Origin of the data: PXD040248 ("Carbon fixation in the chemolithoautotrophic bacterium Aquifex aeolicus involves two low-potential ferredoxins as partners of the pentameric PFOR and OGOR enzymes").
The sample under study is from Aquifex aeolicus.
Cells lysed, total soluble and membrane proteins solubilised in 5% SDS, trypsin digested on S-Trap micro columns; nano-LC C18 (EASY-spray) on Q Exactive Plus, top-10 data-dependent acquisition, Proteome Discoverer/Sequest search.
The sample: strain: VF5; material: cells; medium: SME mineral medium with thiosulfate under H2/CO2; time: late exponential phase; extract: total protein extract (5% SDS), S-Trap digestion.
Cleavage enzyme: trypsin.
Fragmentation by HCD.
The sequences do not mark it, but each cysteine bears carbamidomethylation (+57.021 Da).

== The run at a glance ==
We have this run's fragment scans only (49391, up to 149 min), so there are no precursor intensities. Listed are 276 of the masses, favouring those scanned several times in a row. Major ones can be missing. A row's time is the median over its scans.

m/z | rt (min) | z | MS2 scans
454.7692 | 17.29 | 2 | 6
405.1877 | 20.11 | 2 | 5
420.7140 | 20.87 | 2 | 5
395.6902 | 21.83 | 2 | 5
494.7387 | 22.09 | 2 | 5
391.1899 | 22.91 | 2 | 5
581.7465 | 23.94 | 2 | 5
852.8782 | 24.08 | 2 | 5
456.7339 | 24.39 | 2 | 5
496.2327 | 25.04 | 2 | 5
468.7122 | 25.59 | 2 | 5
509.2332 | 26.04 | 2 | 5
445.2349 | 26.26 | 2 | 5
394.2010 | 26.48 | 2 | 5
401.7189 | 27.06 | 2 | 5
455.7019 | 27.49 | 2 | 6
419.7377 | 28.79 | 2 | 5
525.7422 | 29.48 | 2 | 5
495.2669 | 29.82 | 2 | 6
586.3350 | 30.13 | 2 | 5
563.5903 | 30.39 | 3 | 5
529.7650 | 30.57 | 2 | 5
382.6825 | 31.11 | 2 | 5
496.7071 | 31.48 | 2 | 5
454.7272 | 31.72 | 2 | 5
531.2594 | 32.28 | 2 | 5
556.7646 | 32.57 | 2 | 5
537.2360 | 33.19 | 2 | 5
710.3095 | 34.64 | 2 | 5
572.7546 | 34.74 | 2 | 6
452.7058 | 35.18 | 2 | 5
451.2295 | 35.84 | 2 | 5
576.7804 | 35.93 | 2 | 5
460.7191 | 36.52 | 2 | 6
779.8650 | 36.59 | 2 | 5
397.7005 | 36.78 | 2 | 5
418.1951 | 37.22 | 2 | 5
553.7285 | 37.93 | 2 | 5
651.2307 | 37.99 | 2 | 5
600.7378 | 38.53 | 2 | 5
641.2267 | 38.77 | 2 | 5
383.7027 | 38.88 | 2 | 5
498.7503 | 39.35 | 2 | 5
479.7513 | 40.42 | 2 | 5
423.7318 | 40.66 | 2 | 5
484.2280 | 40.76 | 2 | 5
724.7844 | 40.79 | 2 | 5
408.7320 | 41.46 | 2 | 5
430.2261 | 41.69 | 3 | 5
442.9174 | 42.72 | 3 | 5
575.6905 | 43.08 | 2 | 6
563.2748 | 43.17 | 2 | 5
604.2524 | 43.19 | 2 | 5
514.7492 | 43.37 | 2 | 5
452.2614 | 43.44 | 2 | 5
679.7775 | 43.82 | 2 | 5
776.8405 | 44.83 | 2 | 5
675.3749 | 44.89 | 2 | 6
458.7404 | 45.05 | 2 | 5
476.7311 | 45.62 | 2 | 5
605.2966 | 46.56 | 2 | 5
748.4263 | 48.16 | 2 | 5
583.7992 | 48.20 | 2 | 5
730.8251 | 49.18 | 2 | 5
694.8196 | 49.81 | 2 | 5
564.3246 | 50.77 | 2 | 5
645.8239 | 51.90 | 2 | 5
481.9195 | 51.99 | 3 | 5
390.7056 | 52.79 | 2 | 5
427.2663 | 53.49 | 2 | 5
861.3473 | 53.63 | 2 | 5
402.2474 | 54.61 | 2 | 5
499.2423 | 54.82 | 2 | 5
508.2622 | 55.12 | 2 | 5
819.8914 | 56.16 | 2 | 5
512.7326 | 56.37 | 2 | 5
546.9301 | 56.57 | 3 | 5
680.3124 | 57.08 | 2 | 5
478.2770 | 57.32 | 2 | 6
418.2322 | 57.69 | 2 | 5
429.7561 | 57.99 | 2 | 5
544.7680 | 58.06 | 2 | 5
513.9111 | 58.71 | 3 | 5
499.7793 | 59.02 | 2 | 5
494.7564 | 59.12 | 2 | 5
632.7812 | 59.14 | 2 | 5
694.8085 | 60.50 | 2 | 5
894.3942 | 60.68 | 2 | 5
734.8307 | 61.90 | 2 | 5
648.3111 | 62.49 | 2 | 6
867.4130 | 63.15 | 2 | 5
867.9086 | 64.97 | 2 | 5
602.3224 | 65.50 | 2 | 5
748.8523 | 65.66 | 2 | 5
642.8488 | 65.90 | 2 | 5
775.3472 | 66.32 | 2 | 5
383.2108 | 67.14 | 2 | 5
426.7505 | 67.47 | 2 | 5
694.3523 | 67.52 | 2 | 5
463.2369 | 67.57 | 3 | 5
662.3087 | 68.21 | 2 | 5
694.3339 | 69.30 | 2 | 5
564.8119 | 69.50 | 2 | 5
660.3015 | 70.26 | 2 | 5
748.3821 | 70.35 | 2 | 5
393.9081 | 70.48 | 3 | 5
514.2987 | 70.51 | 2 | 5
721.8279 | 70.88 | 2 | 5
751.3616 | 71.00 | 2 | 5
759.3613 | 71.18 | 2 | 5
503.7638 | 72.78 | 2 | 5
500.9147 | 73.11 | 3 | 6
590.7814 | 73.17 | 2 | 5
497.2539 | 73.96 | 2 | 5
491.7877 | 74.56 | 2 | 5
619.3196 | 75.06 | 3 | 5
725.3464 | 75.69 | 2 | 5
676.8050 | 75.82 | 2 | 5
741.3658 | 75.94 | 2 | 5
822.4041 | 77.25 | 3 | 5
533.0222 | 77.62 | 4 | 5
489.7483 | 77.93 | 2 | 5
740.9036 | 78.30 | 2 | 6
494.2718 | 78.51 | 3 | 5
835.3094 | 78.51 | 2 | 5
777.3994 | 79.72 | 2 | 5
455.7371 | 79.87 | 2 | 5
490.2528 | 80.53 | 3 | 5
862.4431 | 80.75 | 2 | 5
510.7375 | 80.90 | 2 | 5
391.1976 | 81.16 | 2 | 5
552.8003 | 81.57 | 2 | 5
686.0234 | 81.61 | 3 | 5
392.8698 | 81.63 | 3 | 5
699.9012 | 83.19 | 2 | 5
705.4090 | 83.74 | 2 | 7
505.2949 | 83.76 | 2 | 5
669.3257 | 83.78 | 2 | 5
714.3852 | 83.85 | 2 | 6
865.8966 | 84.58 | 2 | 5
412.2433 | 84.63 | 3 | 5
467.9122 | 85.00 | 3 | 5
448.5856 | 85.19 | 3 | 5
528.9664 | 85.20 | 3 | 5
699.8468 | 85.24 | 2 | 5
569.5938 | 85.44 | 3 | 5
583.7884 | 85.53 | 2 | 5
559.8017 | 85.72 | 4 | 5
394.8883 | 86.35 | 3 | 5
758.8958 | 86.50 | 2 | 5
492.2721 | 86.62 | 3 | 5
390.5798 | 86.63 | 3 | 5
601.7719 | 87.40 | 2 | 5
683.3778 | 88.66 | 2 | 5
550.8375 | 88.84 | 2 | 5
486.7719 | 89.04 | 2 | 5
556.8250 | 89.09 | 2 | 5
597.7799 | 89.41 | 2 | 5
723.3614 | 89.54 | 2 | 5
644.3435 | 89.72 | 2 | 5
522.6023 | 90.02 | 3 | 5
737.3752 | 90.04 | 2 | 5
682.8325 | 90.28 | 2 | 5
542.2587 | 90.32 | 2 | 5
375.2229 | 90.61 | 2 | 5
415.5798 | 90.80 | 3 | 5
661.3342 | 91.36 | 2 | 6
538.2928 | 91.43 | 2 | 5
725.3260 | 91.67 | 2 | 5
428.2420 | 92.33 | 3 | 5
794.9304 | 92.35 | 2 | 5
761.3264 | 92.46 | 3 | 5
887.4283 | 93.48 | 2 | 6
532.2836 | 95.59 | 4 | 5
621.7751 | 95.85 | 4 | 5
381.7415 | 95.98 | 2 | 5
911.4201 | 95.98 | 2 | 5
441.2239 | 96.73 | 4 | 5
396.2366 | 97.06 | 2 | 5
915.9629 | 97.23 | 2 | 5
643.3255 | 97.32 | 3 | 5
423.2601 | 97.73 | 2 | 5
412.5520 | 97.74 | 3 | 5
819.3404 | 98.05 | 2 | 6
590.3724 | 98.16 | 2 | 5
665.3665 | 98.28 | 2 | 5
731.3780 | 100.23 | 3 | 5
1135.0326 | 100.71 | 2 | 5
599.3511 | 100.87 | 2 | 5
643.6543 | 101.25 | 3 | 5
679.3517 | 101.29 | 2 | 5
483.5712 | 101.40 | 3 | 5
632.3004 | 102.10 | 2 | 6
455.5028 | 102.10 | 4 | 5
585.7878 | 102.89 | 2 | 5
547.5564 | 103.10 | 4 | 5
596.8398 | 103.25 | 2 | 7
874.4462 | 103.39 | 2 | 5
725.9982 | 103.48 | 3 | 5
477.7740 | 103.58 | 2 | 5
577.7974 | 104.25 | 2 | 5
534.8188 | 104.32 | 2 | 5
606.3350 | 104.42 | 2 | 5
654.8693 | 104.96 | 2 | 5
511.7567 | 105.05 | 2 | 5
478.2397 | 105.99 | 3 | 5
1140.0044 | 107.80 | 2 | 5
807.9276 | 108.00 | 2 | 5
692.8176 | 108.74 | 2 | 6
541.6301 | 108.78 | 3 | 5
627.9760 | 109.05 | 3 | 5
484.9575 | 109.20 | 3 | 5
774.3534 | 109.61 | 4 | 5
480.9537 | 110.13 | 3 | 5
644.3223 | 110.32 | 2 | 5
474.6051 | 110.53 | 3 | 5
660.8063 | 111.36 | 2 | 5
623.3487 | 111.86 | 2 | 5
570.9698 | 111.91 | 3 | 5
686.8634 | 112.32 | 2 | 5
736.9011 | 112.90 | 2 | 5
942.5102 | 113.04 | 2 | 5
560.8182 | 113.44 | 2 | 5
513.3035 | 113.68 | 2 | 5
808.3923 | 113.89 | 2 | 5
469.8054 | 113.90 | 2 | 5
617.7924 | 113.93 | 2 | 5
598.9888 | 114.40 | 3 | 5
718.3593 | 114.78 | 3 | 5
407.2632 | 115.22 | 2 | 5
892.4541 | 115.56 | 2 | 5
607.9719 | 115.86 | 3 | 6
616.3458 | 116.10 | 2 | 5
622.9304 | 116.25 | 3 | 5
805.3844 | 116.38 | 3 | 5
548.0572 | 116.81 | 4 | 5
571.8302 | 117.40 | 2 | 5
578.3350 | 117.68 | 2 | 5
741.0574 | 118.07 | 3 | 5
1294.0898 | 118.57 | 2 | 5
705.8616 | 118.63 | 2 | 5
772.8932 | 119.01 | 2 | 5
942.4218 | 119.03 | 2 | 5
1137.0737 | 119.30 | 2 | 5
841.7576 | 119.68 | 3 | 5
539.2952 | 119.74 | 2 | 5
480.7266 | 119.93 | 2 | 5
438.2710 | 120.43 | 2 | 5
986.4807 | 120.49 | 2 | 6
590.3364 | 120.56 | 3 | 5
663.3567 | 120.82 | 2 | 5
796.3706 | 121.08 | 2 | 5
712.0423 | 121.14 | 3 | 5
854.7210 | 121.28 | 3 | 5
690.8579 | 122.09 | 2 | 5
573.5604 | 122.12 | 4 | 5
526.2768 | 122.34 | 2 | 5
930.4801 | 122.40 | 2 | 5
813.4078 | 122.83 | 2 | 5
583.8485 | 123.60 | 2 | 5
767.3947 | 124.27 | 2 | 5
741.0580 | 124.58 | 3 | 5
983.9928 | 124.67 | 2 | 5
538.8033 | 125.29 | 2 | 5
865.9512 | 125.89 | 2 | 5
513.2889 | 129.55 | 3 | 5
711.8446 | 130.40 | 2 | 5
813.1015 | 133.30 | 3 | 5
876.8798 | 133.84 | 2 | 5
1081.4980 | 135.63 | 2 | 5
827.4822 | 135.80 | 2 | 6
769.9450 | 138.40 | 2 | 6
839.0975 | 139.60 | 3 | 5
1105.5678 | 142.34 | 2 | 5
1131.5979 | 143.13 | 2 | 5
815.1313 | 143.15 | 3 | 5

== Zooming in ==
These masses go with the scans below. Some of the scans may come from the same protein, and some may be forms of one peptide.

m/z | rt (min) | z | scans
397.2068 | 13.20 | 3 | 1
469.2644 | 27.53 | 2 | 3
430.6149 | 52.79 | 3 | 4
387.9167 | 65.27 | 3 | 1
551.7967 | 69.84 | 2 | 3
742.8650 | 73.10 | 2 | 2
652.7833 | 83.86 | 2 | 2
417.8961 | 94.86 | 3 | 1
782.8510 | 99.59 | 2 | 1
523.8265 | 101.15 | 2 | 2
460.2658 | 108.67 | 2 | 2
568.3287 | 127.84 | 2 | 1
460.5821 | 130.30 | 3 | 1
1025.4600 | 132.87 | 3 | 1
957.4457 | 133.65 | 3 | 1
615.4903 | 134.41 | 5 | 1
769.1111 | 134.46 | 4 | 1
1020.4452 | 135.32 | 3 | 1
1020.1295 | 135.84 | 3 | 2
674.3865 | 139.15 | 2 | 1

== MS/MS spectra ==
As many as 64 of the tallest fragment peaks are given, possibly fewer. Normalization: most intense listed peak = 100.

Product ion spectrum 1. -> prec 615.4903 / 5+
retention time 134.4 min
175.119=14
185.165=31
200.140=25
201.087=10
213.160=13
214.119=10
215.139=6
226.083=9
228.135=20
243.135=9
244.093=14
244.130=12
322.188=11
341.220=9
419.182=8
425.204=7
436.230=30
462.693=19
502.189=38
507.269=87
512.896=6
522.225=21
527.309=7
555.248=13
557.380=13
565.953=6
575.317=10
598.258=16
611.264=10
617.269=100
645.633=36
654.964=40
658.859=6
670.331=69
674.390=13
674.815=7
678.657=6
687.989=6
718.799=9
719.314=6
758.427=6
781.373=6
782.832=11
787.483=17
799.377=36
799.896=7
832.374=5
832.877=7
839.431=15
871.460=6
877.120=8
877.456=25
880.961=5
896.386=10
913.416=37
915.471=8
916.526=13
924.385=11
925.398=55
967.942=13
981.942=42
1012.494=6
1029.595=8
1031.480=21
Annotated peaks: 175.119 y1; 322.188 y2; 436.230 y3; 507.269 y4; 670.331 y5; 799.377 y6; 913.416 y7; 1012.494 y8; 502.189 b4; 419.182 b7++; 924.385 b8; 462.693 b8++; 718.799 b12++; 782.832 b13++; 522.225 b13+++; 832.374 b14++; 555.248 b14+++; 598.258 b15+++; 925.398 b16++; 617.269 b16+++; 981.942 b17++; 654.964 b17+++; 1031.480 b18++; 687.989 b18+++; 781.373 y6-H2O; 896.386 y7-NH3; 185.165 internal-LV-CO; 200.140 internal-QV-CO; 213.160 internal-LV; 214.119 internal-VN; 226.083 internal-NE-H2O; 228.135 internal-QV; 244.093 internal-NE; 832.877 b14++ iso1
Match: RDDDPTHSPMFHQVEGLVVNEYANFR
Assignment confidence: very strong
Source protein: Phenylalanine--tRNA ligase alpha subunit (pheS, O67087)

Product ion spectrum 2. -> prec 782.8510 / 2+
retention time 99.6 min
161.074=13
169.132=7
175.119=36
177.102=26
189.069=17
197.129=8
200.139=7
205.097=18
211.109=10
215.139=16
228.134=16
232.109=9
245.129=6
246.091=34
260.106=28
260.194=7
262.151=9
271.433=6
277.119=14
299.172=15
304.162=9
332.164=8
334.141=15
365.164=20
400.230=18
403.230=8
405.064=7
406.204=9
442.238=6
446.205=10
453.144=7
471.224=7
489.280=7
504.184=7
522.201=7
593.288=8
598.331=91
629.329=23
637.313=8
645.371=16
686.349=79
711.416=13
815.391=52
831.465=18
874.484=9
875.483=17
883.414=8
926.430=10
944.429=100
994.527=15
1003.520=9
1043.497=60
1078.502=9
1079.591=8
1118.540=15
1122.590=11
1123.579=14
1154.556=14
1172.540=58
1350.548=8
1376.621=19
Annotated peaks: 175.119 y1; 304.162 y2; 403.230 y3; 629.329 y5; 686.349 y6; 815.391 y7; 944.429 y8; 1043.497 y9; 1172.540 y10; 1376.621 y12; 189.069 b2; 246.091 b3; 522.201 b5; 926.430 y8-H2O; 504.184 b5-H2O; 161.074 a2; 177.102 internal-GF-CO; 205.097 internal-GF; 277.119 internal-FE; 334.141 internal-GFE
Match: GMGFEVEEGPEVER
Assignment confidence: very strong
Source protein: Phenylalanine--tRNA ligase alpha subunit (pheS, O67087)
Probable second peptide in the scan: ELAQQYSVGVLNSR [z=2] - 262.151 y2; 489.280 y4; 645.371 y6; 831.465 y8; 994.527 y9; 1122.590 y10

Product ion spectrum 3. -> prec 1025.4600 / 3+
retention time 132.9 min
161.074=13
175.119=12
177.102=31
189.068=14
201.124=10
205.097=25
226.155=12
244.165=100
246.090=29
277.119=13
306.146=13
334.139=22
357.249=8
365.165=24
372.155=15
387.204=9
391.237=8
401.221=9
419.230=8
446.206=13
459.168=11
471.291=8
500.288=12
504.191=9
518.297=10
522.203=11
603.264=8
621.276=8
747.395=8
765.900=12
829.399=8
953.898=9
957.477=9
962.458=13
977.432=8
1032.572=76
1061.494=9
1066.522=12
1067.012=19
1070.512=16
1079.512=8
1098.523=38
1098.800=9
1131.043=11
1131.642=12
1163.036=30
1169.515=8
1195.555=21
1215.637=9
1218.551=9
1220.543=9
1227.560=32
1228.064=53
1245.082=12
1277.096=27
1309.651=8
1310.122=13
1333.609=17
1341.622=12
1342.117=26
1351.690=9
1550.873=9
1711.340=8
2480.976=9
Against scan 2, this peptide measures about 1509.67 Da heavier. Shared peaks include scan 2's b2, b3 and b5.
Annotated peaks: 244.165 y2; 357.249 y3; 471.291 y4; 1098.523 y18++; 1163.036 y19++; 1227.560 y20++; 1277.096 y21++; 1341.622 y22++; 189.068 b2; 246.090 b3; 522.203 b5; 621.276 b6; 226.155 y2-H2O; 829.399 y7-NH3; 1061.494 y17-NH3++; 1066.522 y18-CH4SO++; 1131.043 y19-CH4SO++; 1195.555 y20-CH4SO++; 1218.551 y20-H2O++; 504.191 b5-H2O; 603.264 b6-H2O; 161.074 a2; 334.139 internal-GFE; 1228.064 y20++ iso1; 1342.117 y22++ iso1
Match: GMGFEVEEGPEVEREEYNFDM[Oxidation]LNIPK
Assignment confidence: strong
Source protein: Phenylalanine--tRNA ligase alpha subunit (pheS, O67087)

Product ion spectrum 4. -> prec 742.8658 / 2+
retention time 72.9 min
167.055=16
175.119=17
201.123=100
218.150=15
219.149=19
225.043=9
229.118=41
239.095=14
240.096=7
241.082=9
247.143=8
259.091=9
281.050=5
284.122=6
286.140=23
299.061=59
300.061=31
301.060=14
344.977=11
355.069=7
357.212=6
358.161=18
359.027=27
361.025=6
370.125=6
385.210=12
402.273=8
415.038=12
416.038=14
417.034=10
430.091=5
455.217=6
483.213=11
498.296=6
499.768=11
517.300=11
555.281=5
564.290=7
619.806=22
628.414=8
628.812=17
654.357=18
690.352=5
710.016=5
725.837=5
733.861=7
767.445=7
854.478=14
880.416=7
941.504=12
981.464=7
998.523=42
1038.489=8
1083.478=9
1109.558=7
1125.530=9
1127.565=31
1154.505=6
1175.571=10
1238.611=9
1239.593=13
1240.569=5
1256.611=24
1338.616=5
Annotated peaks: 218.150 y2; 402.273 y4; 517.300 y5; 654.357 y6; 767.445 y7; 854.478 y8; 941.504 y9; 998.523 y10; 499.768 y10++; 1127.565 y11; 564.290 y11++; 1256.611 y12; 628.812 y12++; 229.118 b2; 358.161 b3; 1083.478 b10; 1154.505 b11; 1338.616 b13; 1109.558 y11-H2O; 555.281 y11-H2O++; 1238.611 y12-H2O; 1239.593 y12-NH3; 619.806 y12-H2O++; 201.123 a2; 733.861 precursor-H2O++; 241.082 internal-EE-H2O; 259.091 internal-EE
Match: DIEEGSSIHDALAK
Assignment confidence: very strong
Source protein: Fimbrial assembly protein PilC (pilC1, O66951)

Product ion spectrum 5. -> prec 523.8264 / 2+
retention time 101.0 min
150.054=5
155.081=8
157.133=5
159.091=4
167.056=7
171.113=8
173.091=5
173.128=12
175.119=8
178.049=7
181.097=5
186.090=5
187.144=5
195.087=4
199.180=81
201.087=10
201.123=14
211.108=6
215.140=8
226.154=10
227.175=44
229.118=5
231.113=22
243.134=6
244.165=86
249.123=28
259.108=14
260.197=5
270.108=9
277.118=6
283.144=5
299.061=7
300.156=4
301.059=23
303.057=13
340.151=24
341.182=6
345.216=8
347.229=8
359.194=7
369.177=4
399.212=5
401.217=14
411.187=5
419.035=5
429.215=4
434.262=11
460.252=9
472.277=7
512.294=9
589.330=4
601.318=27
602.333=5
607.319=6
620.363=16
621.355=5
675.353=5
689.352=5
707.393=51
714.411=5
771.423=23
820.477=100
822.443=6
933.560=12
Annotated peaks: 260.197 y2; 347.229 y3; 434.262 y4; 620.363 y6; 707.393 y7; 820.477 y8; 933.560 y9; 227.175 b2; 199.180 a2
Match: LLLSSVSSLK
Assignment confidence: very strong
Source protein: Phenylalanine--tRNA ligase alpha subunit (pheS, O67087)
Probable second peptide in the scan: EFGIEIDPK [z=2] - 244.165 y2; 277.118 b2; 359.194 y3; 472.277 y4; 601.318 y5; 689.352 b6; 771.423 y7

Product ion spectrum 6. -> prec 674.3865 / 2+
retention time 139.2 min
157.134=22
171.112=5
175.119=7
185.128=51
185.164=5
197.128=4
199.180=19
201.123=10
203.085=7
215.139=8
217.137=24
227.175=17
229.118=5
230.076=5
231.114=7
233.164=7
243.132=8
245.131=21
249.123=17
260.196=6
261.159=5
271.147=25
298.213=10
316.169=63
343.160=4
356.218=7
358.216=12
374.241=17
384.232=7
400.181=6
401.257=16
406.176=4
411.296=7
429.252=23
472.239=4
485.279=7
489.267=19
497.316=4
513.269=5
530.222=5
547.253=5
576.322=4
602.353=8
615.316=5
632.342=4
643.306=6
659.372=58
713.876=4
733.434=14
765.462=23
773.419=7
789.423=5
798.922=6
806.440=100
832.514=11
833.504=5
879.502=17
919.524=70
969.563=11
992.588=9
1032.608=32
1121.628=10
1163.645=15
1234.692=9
Annotated peaks: 260.196 y2; 374.241 y3; 489.267 y4; 602.353 y5; 659.372 y6; 806.440 y7; 919.524 y8; 1032.608 y9; 1163.645 y10; 1234.692 y11; 185.128 b2; 316.169 b3; 429.252 b4; 472.239 y4-NH3; 157.134 a2; 401.257 a4; 171.112 internal-GI; 199.180 internal-LL-CO; 201.123 internal-ID-CO; 203.085 internal-AM; 217.137 internal-ML-CO; 227.175 internal-LL; 229.118 internal-ID; 230.076 internal-DN; 233.164 internal-LF-CO; 245.131 internal-ML; 261.159 internal-LF; 343.160 internal-IDN; 358.216 internal-MLL; 400.181 internal-GIDN
Match: LAMLLFGIDNIK
Assignment confidence: very strong
Source protein: Phenylalanine--tRNA ligase alpha subunit (pheS, O67087)

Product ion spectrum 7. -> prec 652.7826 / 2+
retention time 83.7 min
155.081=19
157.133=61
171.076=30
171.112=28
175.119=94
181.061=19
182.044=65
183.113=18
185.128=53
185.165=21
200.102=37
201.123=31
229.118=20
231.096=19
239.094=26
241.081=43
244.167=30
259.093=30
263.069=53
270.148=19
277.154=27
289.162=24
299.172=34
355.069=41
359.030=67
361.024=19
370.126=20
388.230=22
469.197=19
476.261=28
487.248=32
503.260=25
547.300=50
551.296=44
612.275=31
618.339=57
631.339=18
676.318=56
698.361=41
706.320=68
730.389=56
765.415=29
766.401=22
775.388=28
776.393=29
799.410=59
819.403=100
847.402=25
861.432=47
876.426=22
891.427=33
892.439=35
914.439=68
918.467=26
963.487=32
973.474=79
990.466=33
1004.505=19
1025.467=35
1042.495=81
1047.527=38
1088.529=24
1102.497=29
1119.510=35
Annotated peaks: 175.119 y1; 289.162 y2; 388.230 y3; 551.296 y4; 698.361 y5; 799.410 y6; 914.439 y7; 1042.495 y8; 263.069 b2; 1025.467 y8-NH3
Match: DM[Oxidation]QDTFYVNR
Assignment confidence: very strong
Source protein: Phenylalanine--tRNA ligase alpha subunit (pheS, O67087)

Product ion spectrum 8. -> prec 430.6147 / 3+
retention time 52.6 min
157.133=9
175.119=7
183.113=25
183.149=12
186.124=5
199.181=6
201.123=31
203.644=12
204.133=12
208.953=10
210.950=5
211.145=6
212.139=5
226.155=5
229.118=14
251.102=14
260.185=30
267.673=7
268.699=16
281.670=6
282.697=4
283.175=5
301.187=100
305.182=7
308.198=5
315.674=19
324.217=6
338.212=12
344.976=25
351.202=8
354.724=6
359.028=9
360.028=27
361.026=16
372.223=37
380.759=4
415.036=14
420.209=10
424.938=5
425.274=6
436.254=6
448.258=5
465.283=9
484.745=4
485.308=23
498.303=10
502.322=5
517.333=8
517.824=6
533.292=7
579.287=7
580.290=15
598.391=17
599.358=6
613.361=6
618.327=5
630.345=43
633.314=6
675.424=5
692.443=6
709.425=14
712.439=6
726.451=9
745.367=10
Annotated peaks: 204.133 y2; 301.187 y3; 372.223 y4; 485.308 y5; 598.391 y6; 726.451 y7; 226.155 b4++; 282.697 b5++; 692.443 b6; 186.124 y2-H2O; 283.175 y3-H2O; 709.425 y7-NH3; 675.424 b6-NH3; 338.212 b6-NH3++; 424.938 precursor-NH3+++; 308.198 internal-PPI; 436.254 internal-PPIQ; 425.274 precursor-NH3+++ iso1
Match: KKPPIQIIAPGK
Assignment confidence: very strong
Source protein: Phenylalanine--tRNA ligase alpha subunit (pheS, O67087)

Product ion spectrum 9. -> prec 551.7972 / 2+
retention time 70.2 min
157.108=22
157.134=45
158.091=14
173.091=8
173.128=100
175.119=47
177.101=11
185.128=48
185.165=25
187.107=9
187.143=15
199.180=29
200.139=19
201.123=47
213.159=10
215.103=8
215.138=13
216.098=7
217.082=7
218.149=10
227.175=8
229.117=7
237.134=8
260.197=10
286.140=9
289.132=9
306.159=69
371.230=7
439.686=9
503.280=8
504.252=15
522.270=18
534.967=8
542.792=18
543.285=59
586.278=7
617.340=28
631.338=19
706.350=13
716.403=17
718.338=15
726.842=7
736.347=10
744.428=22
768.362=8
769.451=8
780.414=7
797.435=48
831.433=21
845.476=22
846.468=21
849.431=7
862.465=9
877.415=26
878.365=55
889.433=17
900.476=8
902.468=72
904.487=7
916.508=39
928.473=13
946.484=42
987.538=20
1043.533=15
Annotated peaks: nothing assigned
Match: no reliable match
Several fragments fit a peptide of similar m/z: LAATLQNEIK [z=2] - 185.128 b2; 260.197 y2; 503.280 y4; 631.338 y5; 744.428 y6; 845.476 y7; 916.508 y8

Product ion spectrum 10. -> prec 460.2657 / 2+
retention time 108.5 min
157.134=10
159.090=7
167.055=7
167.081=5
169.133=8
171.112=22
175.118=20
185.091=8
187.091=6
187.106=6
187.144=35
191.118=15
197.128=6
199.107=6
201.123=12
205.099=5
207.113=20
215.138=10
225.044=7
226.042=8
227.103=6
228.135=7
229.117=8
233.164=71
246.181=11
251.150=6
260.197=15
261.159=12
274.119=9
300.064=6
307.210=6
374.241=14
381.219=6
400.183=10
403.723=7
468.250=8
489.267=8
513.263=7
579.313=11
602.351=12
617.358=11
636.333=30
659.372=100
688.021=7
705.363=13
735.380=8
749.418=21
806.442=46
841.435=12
Relative to scan 6, this peptide measures about 428.24 Da lighter. The peaks in common include scan 6's y2, y3, y4, y5, y6 and y7.
Annotated peaks: 260.197 y2; 374.241 y3; 489.267 y4; 602.351 y5; 659.372 y6; 806.442 y7; 403.723 y7++; 261.159 b2; 233.164 a2; 171.112 internal-GI; 201.123 internal-ID-CO; 205.099 internal-FG; 228.135 internal-NI; 229.117 internal-ID; 400.183 internal-GIDN
Match: LFGIDNIK
Assignment confidence: very strong
Source protein: Phenylalanine--tRNA ligase alpha subunit (pheS, O67087)

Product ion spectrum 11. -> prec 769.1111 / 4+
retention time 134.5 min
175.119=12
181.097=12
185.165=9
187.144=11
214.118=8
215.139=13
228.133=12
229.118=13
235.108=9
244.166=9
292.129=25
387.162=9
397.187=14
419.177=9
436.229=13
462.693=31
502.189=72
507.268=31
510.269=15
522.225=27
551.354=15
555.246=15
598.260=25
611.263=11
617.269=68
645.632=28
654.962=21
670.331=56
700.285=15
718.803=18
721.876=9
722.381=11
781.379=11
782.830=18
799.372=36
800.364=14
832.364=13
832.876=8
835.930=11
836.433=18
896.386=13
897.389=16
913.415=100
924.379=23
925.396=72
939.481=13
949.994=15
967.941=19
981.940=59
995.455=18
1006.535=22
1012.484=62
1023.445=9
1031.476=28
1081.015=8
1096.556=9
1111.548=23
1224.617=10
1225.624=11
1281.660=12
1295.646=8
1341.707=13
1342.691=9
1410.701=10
Same neutral mass as scan 1, at another charge and at about the same time. Recurring here: that scan's b18++, y1, y3, y4, y5, y6, y7 and y8.
Annotated peaks: 175.119 y1; 436.229 y3; 507.268 y4; 670.331 y5; 799.372 y6; 913.415 y7; 1012.484 y8; 1111.548 y9; 1281.660 y11; 1410.701 y12; 387.162 b3; 502.189 b4; 700.285 b6; 419.177 b7++; 924.379 b8; 462.693 b8++; 718.803 b12++; 782.830 b13++; 522.225 b13+++; 832.364 b14++; 555.246 b14+++; 598.260 b15+++; 925.396 b16++; 617.269 b16+++; 981.940 b17++; 654.962 b17+++; 1031.476 b18++; 1081.015 b19++; 896.386 y7-NH3; 995.455 y8-NH3; 214.118 internal-VN; 228.133 internal-QV; 229.118 internal-VE; 235.108 internal-YA
Match: RDDDPTHSPMFHQVEGLVVNEYANFR
Assignment confidence: very strong
Source protein: Phenylalanine--tRNA ligase alpha subunit (pheS, O67087)

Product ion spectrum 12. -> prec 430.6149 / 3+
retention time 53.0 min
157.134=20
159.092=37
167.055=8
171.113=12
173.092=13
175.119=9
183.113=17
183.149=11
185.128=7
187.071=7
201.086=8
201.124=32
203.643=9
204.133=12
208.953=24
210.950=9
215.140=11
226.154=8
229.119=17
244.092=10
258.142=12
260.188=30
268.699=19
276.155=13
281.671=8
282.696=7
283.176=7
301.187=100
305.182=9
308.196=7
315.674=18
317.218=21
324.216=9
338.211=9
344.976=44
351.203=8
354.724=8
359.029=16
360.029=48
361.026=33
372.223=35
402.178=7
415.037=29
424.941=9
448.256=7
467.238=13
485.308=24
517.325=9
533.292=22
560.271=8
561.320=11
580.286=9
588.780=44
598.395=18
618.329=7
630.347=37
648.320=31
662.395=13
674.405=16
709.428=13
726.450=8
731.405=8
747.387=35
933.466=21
Same precursor as scan 8 and at about the same time. Shared peaks include scan 8's b4++, b5++, y2, y3, y4, y5, y6 and y7.
Annotated peaks: 204.133 y2; 301.187 y3; 372.223 y4; 485.308 y5; 598.395 y6; 726.450 y7; 517.325 y10++; 226.154 b4++; 282.696 b5++; 283.176 y3-H2O; 709.428 y7-NH3; 338.211 b6-NH3++; 424.941 precursor-NH3+++; 308.196 internal-PPI
Match: KKPPIQIIAPGK
Assignment confidence: very strong
Source protein: Phenylalanine--tRNA ligase alpha subunit (pheS, O67087)

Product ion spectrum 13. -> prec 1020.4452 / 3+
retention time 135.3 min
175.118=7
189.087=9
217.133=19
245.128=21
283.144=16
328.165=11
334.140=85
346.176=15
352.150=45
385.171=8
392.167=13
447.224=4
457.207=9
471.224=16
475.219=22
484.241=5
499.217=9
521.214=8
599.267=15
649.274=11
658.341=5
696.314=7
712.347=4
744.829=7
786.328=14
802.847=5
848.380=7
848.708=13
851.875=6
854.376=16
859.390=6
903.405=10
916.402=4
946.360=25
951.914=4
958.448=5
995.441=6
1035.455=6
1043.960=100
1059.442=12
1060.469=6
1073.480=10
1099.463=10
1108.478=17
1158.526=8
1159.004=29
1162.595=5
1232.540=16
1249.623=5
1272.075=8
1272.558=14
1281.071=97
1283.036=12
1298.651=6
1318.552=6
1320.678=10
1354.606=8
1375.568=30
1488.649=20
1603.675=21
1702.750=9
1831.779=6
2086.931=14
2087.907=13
Annotated peaks: 175.118 y1; 392.167 y3; 521.214 y4; 649.274 y5; 786.328 y6; 946.360 y7; 1059.442 y8; 1158.526 y9; 1318.552 y10; 1375.568 y11; 1488.649 y12; 744.829 y12++; 1603.675 y13; 1702.750 y14; 851.875 y14++; 1831.779 y15; 916.402 y15++; 951.914 y16++; 995.441 y17++; 2086.931 y18; 1043.960 y18++; 1108.478 y19++; 1159.004 y20++; 1232.540 y21++; 1281.071 y22++; 1354.606 y23++; 903.405 y23+++; 189.087 b2; 352.150 b3; 499.217 b4; 1035.455 y18-NH3++; 1099.463 y19-H2O++; 1272.075 y22-H2O++; 1272.558 y22-NH3++; 334.140 b3-H2O; 471.224 a4; 217.133 internal-FP-CO; 245.128 internal-FP; 328.165 internal-PFT-H2O; 346.176 internal-PFT; 385.171 internal-EPSA; 475.219 internal-PFTE; 484.241 internal-PSAEV; 599.267 internal-PSAEVD
Match: TSYFPFTEPSAEVDIGCVICHQEGCR
Assignment confidence: very strong
Source protein: Phenylalanine--tRNA ligase alpha subunit (pheS, O67087)

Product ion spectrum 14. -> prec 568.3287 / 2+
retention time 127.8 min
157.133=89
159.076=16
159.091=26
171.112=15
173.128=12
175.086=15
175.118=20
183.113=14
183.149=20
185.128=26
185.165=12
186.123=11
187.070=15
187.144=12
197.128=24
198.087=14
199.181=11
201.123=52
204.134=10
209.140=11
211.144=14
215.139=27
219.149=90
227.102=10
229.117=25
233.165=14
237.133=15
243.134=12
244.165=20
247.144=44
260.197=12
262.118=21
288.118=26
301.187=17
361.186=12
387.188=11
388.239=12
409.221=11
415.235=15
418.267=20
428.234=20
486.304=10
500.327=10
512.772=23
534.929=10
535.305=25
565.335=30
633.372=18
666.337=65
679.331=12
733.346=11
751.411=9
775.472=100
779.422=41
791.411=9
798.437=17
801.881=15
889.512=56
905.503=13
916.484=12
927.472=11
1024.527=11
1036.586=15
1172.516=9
Annotated peaks: 418.267 y4; 565.335 y5; 775.472 y7; 388.239 y7++; 889.512 y8; 1036.586 y9; 247.144 b2; 361.186 b3; 219.149 a2; 415.235 internal-PLFG
Match: VFNPLFGITK
Assignment confidence: very strong
Source protein: DUF2229 domain-containing protein (aq_277, O66633)

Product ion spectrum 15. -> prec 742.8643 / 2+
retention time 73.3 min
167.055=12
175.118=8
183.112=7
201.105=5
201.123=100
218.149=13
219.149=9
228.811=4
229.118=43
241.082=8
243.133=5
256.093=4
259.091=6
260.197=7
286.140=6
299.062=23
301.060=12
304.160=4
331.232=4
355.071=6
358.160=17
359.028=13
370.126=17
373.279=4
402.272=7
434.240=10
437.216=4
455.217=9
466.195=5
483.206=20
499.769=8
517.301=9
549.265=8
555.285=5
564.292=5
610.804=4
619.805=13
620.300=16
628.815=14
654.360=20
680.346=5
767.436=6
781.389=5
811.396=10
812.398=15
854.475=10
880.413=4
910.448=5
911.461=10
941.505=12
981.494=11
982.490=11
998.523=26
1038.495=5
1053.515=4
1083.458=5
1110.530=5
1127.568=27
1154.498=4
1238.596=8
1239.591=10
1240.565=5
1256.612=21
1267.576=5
Same precursor as scan 4 and at about the same time. The peaks in common include that scan's y8, y9, y10, y10++, y11, y11++, y12 and y12++.
Annotated peaks: 218.149 y2; 331.232 y3; 402.272 y4; 517.301 y5; 654.360 y6; 767.436 y7; 854.475 y8; 941.505 y9; 998.523 y10; 499.769 y10++; 1127.568 y11; 564.292 y11++; 1256.612 y12; 628.815 y12++; 229.118 b2; 358.160 b3; 1083.458 b10; 1154.498 b11; 1267.576 b12; 981.494 y10-NH3; 1110.530 y11-NH3; 555.285 y11-H2O++; 1238.596 y12-H2O; 1239.591 y12-NH3; 619.805 y12-H2O++; 620.300 y12-NH3++; 201.123 a2; 241.082 internal-EE-H2O; 243.133 internal-IE; 259.091 internal-EE; 437.216 internal-IHDA; 982.490 y10-NH3 iso1
Match: DIEEGSSIHDALAK
Assignment confidence: very strong
Source protein: Fimbrial assembly protein PilC (pilC1, O66951)

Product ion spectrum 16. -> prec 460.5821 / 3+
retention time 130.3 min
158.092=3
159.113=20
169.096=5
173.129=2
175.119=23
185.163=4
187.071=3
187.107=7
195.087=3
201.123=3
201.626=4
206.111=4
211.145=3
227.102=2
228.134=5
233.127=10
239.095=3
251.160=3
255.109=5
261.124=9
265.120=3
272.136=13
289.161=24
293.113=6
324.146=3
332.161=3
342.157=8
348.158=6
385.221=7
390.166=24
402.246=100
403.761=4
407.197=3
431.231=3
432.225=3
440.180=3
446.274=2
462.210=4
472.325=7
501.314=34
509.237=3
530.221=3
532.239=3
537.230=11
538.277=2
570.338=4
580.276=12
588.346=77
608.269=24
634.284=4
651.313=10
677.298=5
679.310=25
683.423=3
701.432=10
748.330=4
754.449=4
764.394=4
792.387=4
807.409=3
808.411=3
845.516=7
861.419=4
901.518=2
Annotated peaks: nothing assigned
Match: unknown

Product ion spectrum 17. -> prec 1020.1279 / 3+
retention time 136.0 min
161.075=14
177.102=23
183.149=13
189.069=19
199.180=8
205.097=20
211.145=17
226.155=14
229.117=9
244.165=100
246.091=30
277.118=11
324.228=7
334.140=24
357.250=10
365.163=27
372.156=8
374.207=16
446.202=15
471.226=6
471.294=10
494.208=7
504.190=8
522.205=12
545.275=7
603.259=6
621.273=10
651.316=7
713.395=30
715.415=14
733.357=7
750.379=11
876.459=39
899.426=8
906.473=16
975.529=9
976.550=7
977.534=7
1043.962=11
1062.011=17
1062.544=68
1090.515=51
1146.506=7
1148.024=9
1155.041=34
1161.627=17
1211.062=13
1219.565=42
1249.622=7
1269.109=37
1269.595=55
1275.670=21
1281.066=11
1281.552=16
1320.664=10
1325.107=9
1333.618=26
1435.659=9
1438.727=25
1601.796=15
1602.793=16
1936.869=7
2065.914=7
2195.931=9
Relative to scan 3, the neutral mass is about 16.00 Da lighter. Recurring here: that scan's b2, b3, b5, b6, y2, y3 and y4. Moved by the same mass, divided by the ion's charge: scan 3's y18++ to 1090.515, y19++ to 1155.041, y20++ to 1219.565, y21++ to 1269.109, y22++ to 1333.618.
Annotated peaks: 244.165 y2; 357.250 y3; 471.294 y4; 715.415 y6; 899.426 y14++; 1062.011 y17++; 1090.515 y18++; 1155.041 y19++; 1219.565 y20++; 1269.109 y21++; 1333.618 y22++; 1435.659 y24++; 189.069 b2; 246.091 b3; 522.205 b5; 621.273 b6; 226.155 y2-H2O; 1211.062 y20-NH3++; 1325.107 y22-NH3++; 504.190 b5-H2O; 603.259 b6-H2O; 161.075 a2; 494.208 a5; 177.102 internal-GF-CO; 183.149 internal-IP-CO; 205.097 internal-GF; 211.145 internal-IP; 229.117 internal-EV; 277.118 internal-FE; 334.140 internal-GFE
Match: GMGFEVEEGPEVEREEYNFDMLNIPK
Assignment confidence: very strong
Source protein: Phenylalanine--tRNA ligase alpha subunit (pheS, O67087)

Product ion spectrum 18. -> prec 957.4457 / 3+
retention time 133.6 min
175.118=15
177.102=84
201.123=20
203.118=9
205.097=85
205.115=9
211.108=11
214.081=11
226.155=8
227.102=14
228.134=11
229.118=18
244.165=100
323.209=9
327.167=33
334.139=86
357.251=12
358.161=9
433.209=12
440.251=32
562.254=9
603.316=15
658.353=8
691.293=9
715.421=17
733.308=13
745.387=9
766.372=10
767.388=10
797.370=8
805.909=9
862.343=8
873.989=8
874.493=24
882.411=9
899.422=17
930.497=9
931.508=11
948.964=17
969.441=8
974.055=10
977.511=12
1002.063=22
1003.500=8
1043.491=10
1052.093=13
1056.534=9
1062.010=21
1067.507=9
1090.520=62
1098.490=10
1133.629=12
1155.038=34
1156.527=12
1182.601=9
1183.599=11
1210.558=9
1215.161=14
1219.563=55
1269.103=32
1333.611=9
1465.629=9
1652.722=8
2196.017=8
Relative to scan 17, the neutral mass is about 188.05 Da lighter. Recurring here: that scan's y6, y14++, y17++, y18++, y19++, y20++, y21++ and y22++.
Annotated peaks: 244.165 y2; 357.251 y3; 715.421 y6; 977.511 y8; 899.422 y14++; 948.964 y15++; 1062.010 y17++; 1090.520 y18++; 1155.038 y19++; 1219.563 y20++; 1269.103 y21++; 1333.611 y22++; 205.097 b2; 334.139 b3; 433.209 b4; 562.254 b5; 691.293 b6; 226.155 y2-H2O; 1210.558 y20-H2O++; 177.102 a2; 201.123 internal-EV-CO; 211.108 internal-EV-H2O; 227.102 internal-PE; 228.134 internal-LN; 229.118 internal-EV; 358.161 internal-EVE
Match: GFEVEEGPEVEREEYNFDMLNIPK
Assignment confidence: very strong
Source protein: Phenylalanine--tRNA ligase alpha subunit (pheS, O67087)

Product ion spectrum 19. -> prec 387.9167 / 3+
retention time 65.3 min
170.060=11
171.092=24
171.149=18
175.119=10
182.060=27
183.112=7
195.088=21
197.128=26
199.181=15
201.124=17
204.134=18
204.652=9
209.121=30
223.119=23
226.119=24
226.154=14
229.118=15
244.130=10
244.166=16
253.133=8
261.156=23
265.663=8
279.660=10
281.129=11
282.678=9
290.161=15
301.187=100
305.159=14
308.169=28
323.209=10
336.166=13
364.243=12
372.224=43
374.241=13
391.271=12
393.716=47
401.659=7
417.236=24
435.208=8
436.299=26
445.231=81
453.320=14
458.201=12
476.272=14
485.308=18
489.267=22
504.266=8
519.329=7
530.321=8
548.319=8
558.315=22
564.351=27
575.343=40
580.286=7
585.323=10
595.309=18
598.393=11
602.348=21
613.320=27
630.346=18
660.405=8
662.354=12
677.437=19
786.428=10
Against scan 8, the neutral mass is about 128.09 Da lighter. Shared peaks include that scan's y2, y3, y4, y5 and y6. Shifted by that mass: that scan's b6 to 564.351 (b5 here).
Annotated peaks: 204.134 y2; 301.187 y3; 372.224 y4; 485.308 y5; 598.393 y6; 226.154 b2; 323.209 b3; 564.351 b5; 282.678 b5++; 677.437 b6; 660.405 b6-NH3; 226.119 internal-APG
Match: KPPIQIIAPGK
Assignment confidence: very strong
Source protein: Phenylalanine--tRNA ligase alpha subunit (pheS, O67087)
Probable second peptide in the scan: HGIHIIDLNK [z=3] - 195.088 b2; 261.156 y2; 308.169 b3; 374.241 y3; 445.231 b4; 489.267 y4; 558.315 b5; 602.348 y5; 786.428 b7

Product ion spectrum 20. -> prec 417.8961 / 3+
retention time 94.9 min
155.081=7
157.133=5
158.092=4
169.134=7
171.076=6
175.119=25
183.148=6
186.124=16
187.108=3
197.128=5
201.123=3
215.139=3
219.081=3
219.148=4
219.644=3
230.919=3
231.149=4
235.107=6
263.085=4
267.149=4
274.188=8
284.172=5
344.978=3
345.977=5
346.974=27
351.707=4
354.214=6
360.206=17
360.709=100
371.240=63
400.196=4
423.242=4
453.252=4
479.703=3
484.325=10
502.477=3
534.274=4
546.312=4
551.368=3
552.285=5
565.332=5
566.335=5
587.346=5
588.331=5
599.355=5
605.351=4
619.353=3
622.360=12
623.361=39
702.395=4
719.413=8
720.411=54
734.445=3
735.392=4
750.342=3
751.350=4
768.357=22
Annotated peaks: 175.119 y1; 274.188 y2; 371.240 y3; 186.124 y3++; 484.325 y4; 599.355 y5; 423.242 b3; 552.285 b4; 768.357 b6; 158.092 y1-NH3; 354.214 y3-NH3; 534.274 b4-H2O; 750.342 b6-H2O
Match: KFFETDLPVR
Assignment confidence: very strong
Source protein: Phenylalanine--tRNA ligase alpha subunit (pheS, O67087)

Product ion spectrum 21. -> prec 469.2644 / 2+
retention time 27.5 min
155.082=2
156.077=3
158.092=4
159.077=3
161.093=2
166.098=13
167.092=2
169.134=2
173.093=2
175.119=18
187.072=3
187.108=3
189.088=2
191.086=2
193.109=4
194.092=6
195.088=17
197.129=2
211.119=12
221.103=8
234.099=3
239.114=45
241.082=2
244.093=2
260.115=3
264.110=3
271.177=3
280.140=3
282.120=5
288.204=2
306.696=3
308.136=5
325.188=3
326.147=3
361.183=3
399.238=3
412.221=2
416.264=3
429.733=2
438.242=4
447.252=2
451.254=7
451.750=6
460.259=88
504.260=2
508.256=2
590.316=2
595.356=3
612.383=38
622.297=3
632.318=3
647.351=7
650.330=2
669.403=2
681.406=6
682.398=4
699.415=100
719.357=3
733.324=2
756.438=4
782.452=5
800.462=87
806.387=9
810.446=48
Annotated peaks: 175.119 y1; 288.204 y2; 416.264 y3; 612.383 y5; 306.696 y5++; 699.415 y6; 800.462 y7; 239.114 b2; 326.147 b3; 650.330 b6; 158.092 y1-NH3; 271.177 y2-NH3; 399.238 y3-NH3; 595.356 y5-NH3; 681.406 y6-H2O; 782.452 y7-H2O; 221.103 b2-H2O; 308.136 b3-H2O; 504.260 b5-H2O; 632.318 b6-H2O; 211.119 a2; 460.259 precursor-H2O++; 161.093 internal-TS-CO; 169.134 internal-PV-CO; 189.088 internal-TS; 197.129 internal-PV; 325.188 internal-PVQ; 412.221 internal-SPVQ
Match: HTSPVQIR
Assignment confidence: very strong
Source protein: Phenylalanine--tRNA ligase alpha subunit (pheS, O67087)

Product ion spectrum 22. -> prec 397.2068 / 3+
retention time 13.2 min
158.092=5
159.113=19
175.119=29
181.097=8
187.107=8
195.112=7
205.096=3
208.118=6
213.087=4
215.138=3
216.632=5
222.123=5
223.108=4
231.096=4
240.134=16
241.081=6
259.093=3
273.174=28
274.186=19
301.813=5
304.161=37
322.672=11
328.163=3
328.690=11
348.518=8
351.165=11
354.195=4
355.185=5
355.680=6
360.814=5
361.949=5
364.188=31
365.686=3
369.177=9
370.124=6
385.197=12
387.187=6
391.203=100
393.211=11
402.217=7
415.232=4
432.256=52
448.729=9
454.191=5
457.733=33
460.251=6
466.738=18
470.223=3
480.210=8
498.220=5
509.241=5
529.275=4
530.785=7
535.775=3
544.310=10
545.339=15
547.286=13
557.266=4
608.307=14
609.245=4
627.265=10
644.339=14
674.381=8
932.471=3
Annotated peaks: 175.119 y1; 304.161 y2; 432.256 y3; 216.632 y3++; 545.339 y4; 273.174 y4++; 674.381 y5; 402.217 y6++; 932.471 y7; 466.738 y7++; 530.785 y8++; 354.195 y8+++; 387.187 b3; 158.092 y1-NH3; 415.232 y3-NH3; 208.118 y3-NH3++; 328.690 y5-H2O++; 393.211 y6-H2O++; 457.733 y7-H2O++; 240.134 b2-H2O; 369.177 b3-H2O; 498.220 b4-H2O; 627.265 b5-H2O; 391.203 precursor-H2O+++; 231.096 internal-EE-CO; 241.081 internal-EE-H2O; 259.093 internal-EE
Match: EKEEELKER
Assignment confidence: very strong
Source protein: Phenylalanine--tRNA ligase alpha subunit (pheS, O67087)

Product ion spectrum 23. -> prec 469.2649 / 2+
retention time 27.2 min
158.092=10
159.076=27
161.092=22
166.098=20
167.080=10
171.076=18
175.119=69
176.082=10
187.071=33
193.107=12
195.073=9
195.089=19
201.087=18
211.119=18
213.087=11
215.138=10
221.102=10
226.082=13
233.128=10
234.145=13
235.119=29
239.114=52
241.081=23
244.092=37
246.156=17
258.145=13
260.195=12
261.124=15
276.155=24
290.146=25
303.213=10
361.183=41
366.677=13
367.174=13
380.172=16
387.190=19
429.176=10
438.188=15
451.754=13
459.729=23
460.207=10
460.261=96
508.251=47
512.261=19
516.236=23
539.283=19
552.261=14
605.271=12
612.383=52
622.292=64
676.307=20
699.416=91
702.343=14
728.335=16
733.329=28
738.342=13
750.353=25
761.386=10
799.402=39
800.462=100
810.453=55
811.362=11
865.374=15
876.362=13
The same precursor as scan 21 and at about the same time. The peaks in common include scan 21's b2, y1, y5, y6 and y7.
Annotated peaks: 175.119 y1; 612.383 y5; 699.416 y6; 800.462 y7; 239.114 b2; 158.092 y1-NH3; 221.102 b2-H2O; 211.119 a2; 460.261 precursor-H2O++
Match: HTSPVQIR
Assignment confidence: very strong
Source protein: Phenylalanine--tRNA ligase alpha subunit (pheS, O67087)

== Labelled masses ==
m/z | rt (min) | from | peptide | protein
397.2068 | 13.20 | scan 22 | EKEEELKER | pheS
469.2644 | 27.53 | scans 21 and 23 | HTSPVQIR | pheS
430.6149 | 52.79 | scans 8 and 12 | KKPPIQIIAPGK | pheS
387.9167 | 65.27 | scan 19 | KPPIQIIAPGK | pheS
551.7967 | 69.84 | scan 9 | unknown | -
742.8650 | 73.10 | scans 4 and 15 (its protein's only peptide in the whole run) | DIEEGSSIHDALAK | pilC1 (rests on one peptide)
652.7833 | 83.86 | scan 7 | DM[Oxidation]QDTFYVNR | pheS
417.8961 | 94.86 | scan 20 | KFFETDLPVR | pheS
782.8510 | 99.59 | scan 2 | GMGFEVEEGPEVER | pheS
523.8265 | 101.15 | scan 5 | LLLSSVSSLK | pheS
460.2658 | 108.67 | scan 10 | LFGIDNIK | pheS
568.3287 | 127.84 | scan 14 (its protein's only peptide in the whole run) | VFNPLFGITK | DUF2229 domain-containing protein (O66633) (rests on one peptide)
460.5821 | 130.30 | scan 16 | unknown | -
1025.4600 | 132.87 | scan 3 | GMGFEVEEGPEVEREEYNFDM[Oxidation]LNIPK | pheS
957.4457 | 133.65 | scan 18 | GFEVEEGPEVEREEYNFDMLNIPK | pheS
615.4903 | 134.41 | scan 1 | RDDDPTHSPMFHQVEGLVVNEYANFR | pheS
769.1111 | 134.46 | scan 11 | RDDDPTHSPMFHQVEGLVVNEYANFR | pheS
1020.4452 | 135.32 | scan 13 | TSYFPFTEPSAEVDIGCVICHQEGCR | pheS
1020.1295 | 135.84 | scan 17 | GMGFEVEEGPEVEREEYNFDMLNIPK | pheS
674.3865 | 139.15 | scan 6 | LAMLLFGIDNIK | pheS

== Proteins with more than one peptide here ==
- Scans 1, 2, 3, 5, 6, 7, 8, 10, 11, 12, 13, 17, 18, 19, 20, 21, 22 and 23: 14 peptides of Phenylalanine--tRNA ligase alpha subunit (pheS, O67087). These scans cover residues 13-22, 73-81, 121-146, 152-161, 169-176, 181-192, 196-221, 233-242, 245-270 and 313-324 of its 338 residues.